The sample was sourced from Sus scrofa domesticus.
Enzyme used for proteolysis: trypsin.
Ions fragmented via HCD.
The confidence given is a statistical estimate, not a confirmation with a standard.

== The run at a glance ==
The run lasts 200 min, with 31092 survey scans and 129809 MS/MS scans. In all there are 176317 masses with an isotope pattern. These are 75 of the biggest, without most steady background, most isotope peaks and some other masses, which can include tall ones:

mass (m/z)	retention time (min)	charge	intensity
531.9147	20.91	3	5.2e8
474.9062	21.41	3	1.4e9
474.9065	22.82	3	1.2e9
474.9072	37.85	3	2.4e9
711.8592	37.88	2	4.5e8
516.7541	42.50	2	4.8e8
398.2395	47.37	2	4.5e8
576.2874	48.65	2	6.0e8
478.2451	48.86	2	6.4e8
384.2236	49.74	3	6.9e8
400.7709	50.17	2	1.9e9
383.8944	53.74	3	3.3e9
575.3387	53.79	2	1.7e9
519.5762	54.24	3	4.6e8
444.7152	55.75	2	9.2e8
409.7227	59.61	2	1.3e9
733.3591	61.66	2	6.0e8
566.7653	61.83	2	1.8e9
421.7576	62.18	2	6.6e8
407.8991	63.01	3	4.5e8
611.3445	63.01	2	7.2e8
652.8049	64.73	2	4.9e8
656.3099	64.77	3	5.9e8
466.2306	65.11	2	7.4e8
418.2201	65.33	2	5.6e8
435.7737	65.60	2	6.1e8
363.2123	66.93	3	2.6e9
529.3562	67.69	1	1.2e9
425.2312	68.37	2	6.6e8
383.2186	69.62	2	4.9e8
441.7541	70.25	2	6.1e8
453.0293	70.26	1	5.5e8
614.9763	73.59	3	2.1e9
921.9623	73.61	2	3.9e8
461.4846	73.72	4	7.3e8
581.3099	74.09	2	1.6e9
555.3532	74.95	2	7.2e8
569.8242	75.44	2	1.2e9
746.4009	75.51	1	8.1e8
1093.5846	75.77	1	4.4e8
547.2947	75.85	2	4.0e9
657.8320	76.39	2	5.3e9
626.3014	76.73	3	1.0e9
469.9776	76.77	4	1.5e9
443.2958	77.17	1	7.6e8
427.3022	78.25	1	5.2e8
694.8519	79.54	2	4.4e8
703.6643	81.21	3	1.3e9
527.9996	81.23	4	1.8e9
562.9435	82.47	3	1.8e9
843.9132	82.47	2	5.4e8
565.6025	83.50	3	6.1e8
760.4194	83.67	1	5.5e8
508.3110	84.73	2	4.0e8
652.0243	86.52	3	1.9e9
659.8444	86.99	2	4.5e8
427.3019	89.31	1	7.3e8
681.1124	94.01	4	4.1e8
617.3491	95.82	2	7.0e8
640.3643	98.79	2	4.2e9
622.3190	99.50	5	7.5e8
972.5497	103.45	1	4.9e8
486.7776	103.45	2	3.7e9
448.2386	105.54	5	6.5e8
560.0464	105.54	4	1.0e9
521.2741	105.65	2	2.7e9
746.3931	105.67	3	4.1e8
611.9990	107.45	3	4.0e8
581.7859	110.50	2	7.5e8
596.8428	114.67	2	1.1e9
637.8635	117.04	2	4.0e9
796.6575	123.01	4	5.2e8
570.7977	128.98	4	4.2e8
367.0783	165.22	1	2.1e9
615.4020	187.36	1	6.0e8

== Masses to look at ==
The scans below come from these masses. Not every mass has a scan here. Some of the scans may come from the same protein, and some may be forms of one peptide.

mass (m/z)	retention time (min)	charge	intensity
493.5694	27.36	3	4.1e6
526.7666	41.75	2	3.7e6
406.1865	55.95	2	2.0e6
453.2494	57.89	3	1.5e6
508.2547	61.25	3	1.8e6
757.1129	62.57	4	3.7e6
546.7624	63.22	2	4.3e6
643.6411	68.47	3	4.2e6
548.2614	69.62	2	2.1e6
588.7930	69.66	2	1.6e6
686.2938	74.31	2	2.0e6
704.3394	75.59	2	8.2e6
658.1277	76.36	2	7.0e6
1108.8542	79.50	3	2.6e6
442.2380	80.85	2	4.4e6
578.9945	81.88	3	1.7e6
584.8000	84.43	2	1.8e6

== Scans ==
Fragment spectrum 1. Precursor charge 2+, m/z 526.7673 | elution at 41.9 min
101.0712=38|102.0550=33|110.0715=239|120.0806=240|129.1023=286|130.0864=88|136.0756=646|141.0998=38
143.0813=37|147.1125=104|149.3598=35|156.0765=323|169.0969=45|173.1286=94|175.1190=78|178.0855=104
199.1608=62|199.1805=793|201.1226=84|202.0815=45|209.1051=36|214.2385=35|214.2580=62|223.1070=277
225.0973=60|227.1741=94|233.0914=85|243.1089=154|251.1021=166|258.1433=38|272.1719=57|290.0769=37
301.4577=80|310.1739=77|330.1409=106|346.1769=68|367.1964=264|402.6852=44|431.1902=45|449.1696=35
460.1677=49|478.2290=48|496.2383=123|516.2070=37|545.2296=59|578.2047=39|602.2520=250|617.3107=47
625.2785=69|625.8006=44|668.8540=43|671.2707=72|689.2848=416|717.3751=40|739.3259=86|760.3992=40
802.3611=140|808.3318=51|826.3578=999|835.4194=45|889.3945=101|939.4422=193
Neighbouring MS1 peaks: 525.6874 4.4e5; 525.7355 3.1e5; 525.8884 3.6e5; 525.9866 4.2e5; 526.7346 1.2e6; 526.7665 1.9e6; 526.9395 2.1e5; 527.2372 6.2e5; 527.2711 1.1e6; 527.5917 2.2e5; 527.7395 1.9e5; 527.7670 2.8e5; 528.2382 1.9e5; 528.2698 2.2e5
Matches:
1) IISNEEGYK | 99%
Peak identities: y1 (147.11), y2 (310.17), y3 (367.20), y4 (496.24), y5 (625.28), y6 (739.33), y7 (826.36), y8 (939.44), b2 (227.17), y1-18 (129.10), y1-17 (130.09), y4-18 (478.23), y7-18 (808.33), b8-17 (889.39), a2 (199.18), internal-IS-28 (173.13), internal-IS (201.12), internal-SN (202.08), internal-SNEE (460.17), E immonium (102.06), Y immonium (136.08)

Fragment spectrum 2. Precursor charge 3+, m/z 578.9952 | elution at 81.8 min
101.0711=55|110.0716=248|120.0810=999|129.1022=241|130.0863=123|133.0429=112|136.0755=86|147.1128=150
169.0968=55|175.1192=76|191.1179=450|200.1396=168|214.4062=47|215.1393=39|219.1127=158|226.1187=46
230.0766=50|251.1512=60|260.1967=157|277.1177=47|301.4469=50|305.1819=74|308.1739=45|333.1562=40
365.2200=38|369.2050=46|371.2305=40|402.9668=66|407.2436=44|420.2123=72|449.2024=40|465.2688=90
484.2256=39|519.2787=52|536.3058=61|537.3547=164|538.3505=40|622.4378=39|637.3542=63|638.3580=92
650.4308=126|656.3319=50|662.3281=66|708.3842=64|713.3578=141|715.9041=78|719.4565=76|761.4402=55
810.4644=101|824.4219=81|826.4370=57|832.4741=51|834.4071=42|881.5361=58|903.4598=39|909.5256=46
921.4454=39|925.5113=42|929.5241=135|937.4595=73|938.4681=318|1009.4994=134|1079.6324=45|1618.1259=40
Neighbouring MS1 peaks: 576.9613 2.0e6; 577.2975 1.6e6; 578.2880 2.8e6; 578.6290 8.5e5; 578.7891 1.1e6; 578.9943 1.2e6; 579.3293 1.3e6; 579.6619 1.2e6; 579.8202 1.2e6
Matches:
1) LRAPVIC(cam)VLGHVDTGK | 99%
Peak identities: y1 (147.11), y3 (305.18), y4 (420.21), y5 (519.28), y6 (656.33), y7 (713.36), y8 (826.44), y9 (925.51), b5 (537.35), b6 (650.43), b7 (810.46), b8 (909.53), b10 (1079.63), b13(2+) (715.90), y1-18 (129.10), y1-17 (130.09), a6 (622.44), a8 (881.54), internal-LGH (308.17), H immonium (110.07), C(cam) immonium (133.04)

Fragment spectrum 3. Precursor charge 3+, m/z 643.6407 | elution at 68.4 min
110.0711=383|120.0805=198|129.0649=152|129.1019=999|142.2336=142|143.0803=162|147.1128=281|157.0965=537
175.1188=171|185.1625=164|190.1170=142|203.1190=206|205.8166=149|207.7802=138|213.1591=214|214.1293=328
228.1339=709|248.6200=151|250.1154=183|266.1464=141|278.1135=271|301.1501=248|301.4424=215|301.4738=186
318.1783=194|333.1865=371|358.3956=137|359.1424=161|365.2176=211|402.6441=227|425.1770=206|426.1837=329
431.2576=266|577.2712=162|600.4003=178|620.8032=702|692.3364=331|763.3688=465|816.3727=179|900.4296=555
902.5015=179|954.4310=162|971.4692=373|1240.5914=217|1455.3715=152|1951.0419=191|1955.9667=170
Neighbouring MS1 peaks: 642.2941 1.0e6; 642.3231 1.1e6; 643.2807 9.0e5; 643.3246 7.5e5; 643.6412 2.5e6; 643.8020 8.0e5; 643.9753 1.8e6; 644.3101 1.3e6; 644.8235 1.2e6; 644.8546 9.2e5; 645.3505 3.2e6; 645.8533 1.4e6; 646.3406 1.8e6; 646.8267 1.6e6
Matches:
1) GVAASTSDPTAAHAMLDSAR | 90%
Peak identities: y1 (175.12), y3 (333.19), y6 (692.34), y7 (763.37), y8 (900.43), y9 (971.47), y12 (1240.59), y12(2+) (620.80), b2 (157.10), b3 (228.13), y9-17 (954.43), a2 (129.10), internal-AA (143.08), H immonium (110.07)

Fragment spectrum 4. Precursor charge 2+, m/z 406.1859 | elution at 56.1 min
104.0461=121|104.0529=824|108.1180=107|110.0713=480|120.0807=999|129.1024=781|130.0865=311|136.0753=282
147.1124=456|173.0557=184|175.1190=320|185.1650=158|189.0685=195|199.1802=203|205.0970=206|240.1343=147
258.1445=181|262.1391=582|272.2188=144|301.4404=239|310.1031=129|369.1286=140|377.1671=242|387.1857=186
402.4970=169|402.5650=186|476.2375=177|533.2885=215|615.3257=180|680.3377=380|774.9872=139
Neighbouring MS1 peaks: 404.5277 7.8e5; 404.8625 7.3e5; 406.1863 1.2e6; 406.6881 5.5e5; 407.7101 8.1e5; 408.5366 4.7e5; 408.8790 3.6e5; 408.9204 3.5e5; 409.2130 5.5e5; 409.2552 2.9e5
Matches:
1) MGFVDDK | 99%
Peak identities: y1 (147.11), y2 (262.14), y3 (377.17), y4 (476.24), b2 (189.07), y1-18 (129.10), y1-17 (130.09), internal-GF (205.10), M immonium (104.05), F immonium (120.08)

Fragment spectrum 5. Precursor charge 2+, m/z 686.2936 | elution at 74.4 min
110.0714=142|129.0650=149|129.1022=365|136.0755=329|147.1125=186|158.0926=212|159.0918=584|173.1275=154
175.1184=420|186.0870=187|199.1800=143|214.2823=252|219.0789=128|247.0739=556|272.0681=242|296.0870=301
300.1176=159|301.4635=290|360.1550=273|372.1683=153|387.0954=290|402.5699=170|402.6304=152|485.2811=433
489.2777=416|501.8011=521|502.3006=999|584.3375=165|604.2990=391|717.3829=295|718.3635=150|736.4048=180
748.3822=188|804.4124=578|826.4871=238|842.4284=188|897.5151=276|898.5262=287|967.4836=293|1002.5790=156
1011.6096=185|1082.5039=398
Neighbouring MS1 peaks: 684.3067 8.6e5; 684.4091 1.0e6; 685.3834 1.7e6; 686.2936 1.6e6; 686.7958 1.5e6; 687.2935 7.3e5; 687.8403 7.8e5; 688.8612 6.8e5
Matches:
1) EC(cam)DYSIDSINR | 99%
Peak identities: y1 (175.12), y4 (489.28), y5 (604.30), y6 (717.38), y7 (804.41), y8 (967.48), y9 (1082.50), y1-17 (158.09), b2-18 (272.07), b3-18 (387.10), Y immonium (136.08)
Probably mixed in: DMLLANKVPAAAR [z=2] - b2 (247.07), b3 (360.16), y5 (485.28), y8 (826.49), y9 (897.52)

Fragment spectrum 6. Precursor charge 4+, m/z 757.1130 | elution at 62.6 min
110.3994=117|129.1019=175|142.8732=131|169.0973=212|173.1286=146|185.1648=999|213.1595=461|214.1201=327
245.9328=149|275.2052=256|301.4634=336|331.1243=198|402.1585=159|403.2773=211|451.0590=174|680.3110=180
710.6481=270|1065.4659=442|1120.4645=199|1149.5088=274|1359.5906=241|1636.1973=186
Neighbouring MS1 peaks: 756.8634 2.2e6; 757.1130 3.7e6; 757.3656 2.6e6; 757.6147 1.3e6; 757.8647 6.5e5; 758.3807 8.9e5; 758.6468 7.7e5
Matches:
1) VILDSGAAPAPEEKGETPAAAEDDNEGDKK isolated at M+1 | 60%
Peak identities: y2 (275.21), y10 (1120.46), y13 (1359.59), y20(2+) (1065.47), y20(3+) (710.65), y22(2+) (1149.51), b2 (213.16), y1-18 (129.10), a2 (185.16), internal-AP (169.10), internal-DSGA (331.12)

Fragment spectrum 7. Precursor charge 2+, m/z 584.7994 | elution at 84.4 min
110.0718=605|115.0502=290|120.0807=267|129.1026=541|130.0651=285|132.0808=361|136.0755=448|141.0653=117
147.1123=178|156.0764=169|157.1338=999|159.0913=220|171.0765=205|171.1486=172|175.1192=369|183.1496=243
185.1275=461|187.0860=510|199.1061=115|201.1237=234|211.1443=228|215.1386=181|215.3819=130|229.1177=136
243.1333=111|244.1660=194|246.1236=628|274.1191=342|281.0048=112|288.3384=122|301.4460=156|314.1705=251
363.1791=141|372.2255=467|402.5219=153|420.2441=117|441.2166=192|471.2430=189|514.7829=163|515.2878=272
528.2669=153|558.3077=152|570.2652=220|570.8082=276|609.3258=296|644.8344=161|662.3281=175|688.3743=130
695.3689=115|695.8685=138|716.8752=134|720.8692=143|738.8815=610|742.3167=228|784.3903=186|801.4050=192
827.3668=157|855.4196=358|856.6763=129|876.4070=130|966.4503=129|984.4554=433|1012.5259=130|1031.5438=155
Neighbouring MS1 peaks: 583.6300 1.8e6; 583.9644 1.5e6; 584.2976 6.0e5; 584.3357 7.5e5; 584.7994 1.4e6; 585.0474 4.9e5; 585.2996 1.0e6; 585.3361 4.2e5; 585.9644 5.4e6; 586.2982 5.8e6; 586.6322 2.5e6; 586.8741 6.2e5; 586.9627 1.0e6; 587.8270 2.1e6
Matches:
1) ALEATIEYMK | 99%
Peak identities: y1 (147.11), y3 (441.22), y4 (570.27), y6 (784.39), y7 (855.42), y8 (984.46), b2 (185.13), b3 (314.17), y1-18 (129.10), y8-18 (966.45), a2 (157.13), Y immonium (136.08)

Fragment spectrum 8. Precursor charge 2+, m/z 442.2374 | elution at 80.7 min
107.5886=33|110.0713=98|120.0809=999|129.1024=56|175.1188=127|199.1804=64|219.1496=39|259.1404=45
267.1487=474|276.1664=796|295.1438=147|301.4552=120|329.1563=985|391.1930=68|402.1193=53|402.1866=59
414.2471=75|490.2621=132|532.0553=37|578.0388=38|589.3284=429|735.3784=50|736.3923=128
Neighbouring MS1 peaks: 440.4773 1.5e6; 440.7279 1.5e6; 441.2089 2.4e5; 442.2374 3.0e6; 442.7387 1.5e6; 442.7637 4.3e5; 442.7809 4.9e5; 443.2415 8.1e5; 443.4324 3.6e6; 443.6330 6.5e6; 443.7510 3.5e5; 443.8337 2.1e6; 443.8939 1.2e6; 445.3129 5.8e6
Matches:
1) FFVVDTR | 99%
Peak identities: y1 (175.12), y2 (276.17), y3 (391.19), y4 (490.26), y5 (589.33), y6 (736.39), b2 (295.14), y2-17 (259.14), a2 (267.15), F immonium (120.08)

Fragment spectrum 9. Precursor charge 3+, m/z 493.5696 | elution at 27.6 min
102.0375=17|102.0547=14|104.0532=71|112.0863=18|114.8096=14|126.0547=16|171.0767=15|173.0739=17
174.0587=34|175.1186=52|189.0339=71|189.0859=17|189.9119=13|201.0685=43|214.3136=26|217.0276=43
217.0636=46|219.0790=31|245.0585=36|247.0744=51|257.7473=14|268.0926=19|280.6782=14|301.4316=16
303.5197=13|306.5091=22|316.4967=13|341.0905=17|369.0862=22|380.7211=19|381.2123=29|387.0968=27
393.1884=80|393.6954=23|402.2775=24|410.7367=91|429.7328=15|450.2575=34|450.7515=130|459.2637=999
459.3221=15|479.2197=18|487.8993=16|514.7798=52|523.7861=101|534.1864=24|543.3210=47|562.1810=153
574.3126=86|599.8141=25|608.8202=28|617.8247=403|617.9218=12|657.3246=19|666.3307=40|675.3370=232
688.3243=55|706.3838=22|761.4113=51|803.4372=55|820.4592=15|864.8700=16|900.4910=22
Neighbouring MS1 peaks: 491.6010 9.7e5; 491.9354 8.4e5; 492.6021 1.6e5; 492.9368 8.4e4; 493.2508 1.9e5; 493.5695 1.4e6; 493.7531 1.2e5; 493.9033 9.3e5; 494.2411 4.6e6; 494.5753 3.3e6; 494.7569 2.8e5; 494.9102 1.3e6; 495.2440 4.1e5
Matches:
1) M(ox)ADTGSPGMQRRR | 90%
Peak identities: y1 (175.12), y6 (803.44), y7 (900.49), y7(2+) (450.75), y12(2+) (666.33), b2 (219.08), y12-18(2+) (657.32), b2-18 (201.07), M immonium (104.05), R-17 immonium (112.09)

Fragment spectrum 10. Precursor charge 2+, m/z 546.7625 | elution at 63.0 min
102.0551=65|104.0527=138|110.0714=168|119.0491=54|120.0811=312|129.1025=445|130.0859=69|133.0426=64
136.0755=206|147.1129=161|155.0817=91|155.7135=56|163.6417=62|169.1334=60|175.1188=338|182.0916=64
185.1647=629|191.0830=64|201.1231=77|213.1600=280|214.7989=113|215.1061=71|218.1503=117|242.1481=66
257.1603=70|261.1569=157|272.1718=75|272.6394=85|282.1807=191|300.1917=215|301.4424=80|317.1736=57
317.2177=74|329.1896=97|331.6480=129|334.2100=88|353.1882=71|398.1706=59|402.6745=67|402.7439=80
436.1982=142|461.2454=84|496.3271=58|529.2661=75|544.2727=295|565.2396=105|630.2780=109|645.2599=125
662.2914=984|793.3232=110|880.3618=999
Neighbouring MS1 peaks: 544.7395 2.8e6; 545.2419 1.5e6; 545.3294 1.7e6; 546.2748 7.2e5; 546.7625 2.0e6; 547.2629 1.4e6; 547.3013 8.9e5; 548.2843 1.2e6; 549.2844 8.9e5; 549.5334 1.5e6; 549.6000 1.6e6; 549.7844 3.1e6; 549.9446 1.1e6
Matches:
1) VLSMPETC(cam)R | 99%
Peak identities: y1 (175.12), y3 (436.20), y4 (565.24), y5 (662.29), y5(2+) (331.65), y6 (793.32), y7 (880.36), b2 (213.16), b3 (300.19), y5-17 (645.26), b3-18 (282.18), a2 (185.16), internal-LS (201.12), E immonium (102.06), M immonium (104.05), C(cam) immonium (133.04)

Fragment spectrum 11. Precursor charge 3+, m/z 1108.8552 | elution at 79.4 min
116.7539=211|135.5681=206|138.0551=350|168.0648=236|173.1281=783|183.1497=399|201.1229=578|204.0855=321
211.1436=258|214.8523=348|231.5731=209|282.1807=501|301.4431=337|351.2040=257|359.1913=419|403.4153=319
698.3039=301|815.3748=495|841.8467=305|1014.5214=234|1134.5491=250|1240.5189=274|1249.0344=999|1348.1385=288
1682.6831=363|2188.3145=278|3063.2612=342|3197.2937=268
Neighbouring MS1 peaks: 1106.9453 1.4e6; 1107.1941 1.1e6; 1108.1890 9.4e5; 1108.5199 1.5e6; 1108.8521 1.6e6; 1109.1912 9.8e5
Matches:
1) TVGTPIASVPGSTNTGTVPGSEKDSESMETEEK isolated at M+2 | 60%
Peak identities: y15 (1682.68), y15(2+) (841.85), y24(2+) (1249.03), b2 (201.12), b4 (359.19), y24-17(2+) (1240.52), a2 (173.13), internal-PIA (282.18)

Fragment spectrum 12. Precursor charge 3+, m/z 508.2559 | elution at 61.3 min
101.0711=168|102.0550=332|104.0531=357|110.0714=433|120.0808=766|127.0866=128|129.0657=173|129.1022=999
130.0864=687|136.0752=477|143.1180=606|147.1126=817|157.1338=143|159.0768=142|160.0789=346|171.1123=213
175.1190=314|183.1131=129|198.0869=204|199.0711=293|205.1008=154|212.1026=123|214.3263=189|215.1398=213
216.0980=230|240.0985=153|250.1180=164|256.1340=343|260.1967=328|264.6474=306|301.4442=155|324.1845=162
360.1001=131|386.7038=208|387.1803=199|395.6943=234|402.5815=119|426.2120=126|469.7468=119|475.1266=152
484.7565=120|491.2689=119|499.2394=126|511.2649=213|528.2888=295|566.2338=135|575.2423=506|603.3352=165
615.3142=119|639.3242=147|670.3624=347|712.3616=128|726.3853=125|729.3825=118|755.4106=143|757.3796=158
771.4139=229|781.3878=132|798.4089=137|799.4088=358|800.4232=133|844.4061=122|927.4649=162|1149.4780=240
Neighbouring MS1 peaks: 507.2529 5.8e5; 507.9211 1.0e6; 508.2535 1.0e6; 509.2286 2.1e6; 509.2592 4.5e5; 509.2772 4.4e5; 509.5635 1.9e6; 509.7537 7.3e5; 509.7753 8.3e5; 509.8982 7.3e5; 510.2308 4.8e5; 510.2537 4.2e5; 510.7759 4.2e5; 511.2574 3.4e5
Matches:
1) KRQDFDEDDILK isolated at M+1 | 99%
Peak identities: y1 (147.11), y2 (260.20), y5 (603.34), b4 (528.29), b4(2+) (264.65), b6(2+) (395.69), b9 (1149.48), b9(2+) (575.24), y1-18 (129.10), y1-17 (130.09), b4-17 (511.26), b4-17(2+) (256.13), b6-17(2+) (387.18), b9-18(2+) (566.23), internal-DED (360.10), internal-DEDD (475.13), Q immonium (101.07), E immonium (102.06), F immonium (120.08)

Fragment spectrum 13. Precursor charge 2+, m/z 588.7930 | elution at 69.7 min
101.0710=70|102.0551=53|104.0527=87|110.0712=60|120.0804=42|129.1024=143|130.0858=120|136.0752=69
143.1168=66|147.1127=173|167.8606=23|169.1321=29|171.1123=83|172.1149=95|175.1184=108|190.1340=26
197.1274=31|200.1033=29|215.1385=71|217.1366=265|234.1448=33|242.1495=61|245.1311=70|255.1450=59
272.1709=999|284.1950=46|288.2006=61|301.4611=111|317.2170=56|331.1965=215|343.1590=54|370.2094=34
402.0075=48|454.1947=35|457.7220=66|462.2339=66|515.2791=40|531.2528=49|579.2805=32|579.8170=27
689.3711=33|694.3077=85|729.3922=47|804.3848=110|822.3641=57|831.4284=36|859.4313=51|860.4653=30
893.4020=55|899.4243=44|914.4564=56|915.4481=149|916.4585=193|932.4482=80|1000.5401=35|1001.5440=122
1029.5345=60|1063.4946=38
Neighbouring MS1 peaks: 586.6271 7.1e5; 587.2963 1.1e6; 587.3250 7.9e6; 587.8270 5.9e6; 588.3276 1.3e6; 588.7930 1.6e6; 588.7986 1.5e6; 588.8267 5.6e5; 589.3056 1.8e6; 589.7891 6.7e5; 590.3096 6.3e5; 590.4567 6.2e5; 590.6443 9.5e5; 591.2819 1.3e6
Matches:
1) MLQDVQMPSK | 99%
Peak identities: y1 (147.11), y2 (234.14), y3 (331.20), y4 (462.23), y6 (689.37), y7 (804.38), y8 (932.45), b2 (245.13), y1-18 (129.10), y1-17 (130.09), y8-18(2+) (457.72), a2 (217.14), internal-QDV (343.16), Q immonium (101.07), M immonium (104.05)

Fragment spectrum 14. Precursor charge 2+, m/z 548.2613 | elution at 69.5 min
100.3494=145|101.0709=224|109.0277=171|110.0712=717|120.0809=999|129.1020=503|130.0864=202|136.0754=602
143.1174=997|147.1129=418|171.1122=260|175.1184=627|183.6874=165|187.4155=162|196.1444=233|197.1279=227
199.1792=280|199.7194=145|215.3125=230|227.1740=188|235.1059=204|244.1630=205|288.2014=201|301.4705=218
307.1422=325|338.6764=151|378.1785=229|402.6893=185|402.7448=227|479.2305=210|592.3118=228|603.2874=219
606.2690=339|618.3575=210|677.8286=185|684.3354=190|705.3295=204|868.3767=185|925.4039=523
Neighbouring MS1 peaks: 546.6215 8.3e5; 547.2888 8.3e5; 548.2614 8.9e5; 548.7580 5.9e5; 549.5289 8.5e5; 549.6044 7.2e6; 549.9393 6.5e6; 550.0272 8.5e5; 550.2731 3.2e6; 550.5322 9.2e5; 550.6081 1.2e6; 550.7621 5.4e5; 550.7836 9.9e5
Matches:
1) AVSDMLTAC(cam)K | 99%
Peak identities: y1 (147.11), y2 (307.14), y3 (378.18), y4 (479.23), y5 (592.31), y8 (925.40), b2 (171.11), y1-18 (129.10), y1-17 (130.09), y6-18 (705.33), a2 (143.12)

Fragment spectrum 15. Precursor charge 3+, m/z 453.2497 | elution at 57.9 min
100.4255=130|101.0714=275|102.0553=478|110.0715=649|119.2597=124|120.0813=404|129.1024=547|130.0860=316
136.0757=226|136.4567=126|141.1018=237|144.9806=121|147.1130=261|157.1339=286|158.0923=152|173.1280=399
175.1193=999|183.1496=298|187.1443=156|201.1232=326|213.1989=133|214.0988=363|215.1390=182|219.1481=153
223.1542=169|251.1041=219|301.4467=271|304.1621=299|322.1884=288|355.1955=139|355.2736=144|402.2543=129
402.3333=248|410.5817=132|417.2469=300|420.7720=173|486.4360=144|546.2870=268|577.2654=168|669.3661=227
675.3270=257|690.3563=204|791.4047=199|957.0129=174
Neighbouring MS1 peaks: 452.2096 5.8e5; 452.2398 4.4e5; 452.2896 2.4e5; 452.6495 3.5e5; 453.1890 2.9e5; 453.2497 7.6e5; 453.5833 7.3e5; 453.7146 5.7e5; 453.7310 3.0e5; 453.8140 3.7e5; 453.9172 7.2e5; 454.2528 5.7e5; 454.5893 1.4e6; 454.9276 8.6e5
Matches:
1) KLLAEQEELER | 99%
Peak identities: y1 (175.12), y2 (304.16), y3 (417.25), y4 (546.29), y5 (675.33), b3 (355.27), y1-17 (158.09), Q immonium (101.07), E immonium (102.06)

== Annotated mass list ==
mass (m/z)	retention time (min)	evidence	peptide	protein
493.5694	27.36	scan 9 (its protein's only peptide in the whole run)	M(ox)ADTGSPGMQRRR	KIF1B (rests on one peptide)
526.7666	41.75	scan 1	IISNEEGYK	DPP4
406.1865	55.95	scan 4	MGFVDDK	DPP4
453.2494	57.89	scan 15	KLLAEQEELER	SWAP70
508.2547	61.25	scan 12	KRQDFDEDDILK isolated at M+1	EIF5B
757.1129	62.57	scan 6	VILDSGAAPAPEEKGETPAAAEDDNEGDKK isolated at M+1 (uncertain)	EIF5B, if the peptide is right
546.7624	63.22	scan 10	VLSMPETC(cam)R	PSMD1
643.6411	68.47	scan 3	GVAASTSDPTAAHAMLDSAR	TLN2
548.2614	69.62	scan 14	AVSDMLTAC(cam)K	TLN2
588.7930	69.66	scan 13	MLQDVQMPSK	DPP4
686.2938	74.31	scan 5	EC(cam)DYSIDSINR	TLN2
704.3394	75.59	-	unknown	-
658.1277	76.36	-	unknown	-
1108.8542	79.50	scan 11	TVGTPIASVPGSTNTGTVPGSEKDSESMETEEK isolated at M+2 (uncertain)	PSMD1, if the peptide is right
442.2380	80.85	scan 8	FFVVDTR	DPP4
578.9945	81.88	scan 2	LRAPVIC(cam)VLGHVDTGK	EIF5B
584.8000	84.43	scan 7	ALEATIEYMK	TLN2

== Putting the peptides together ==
- Scans 1, 4, 8 and 13: 4 peptides of Dipeptidyl peptidase 4 (DPP4, P22411). These scans cover residues 268-274, 374-382, 503-512 and 616-622 of its 766 residues.
- Scans 2 and 12: 2 peptides of Eukaryotic translation initiation factor 5B (EIF5B, A0A8D0LDB2). These scans cover residues 55-66 and 634-649 of its 1225 residues. Scan 6 may belong here too.
- Scans 3, 5, 7 and 14: 4 peptides of Talin 2 (TLN2, A0A8D1AWZ4). These scans cover residues 1139-1158, 1662-1672, 2146-2155 and 2212-2221 of its 2542 residues.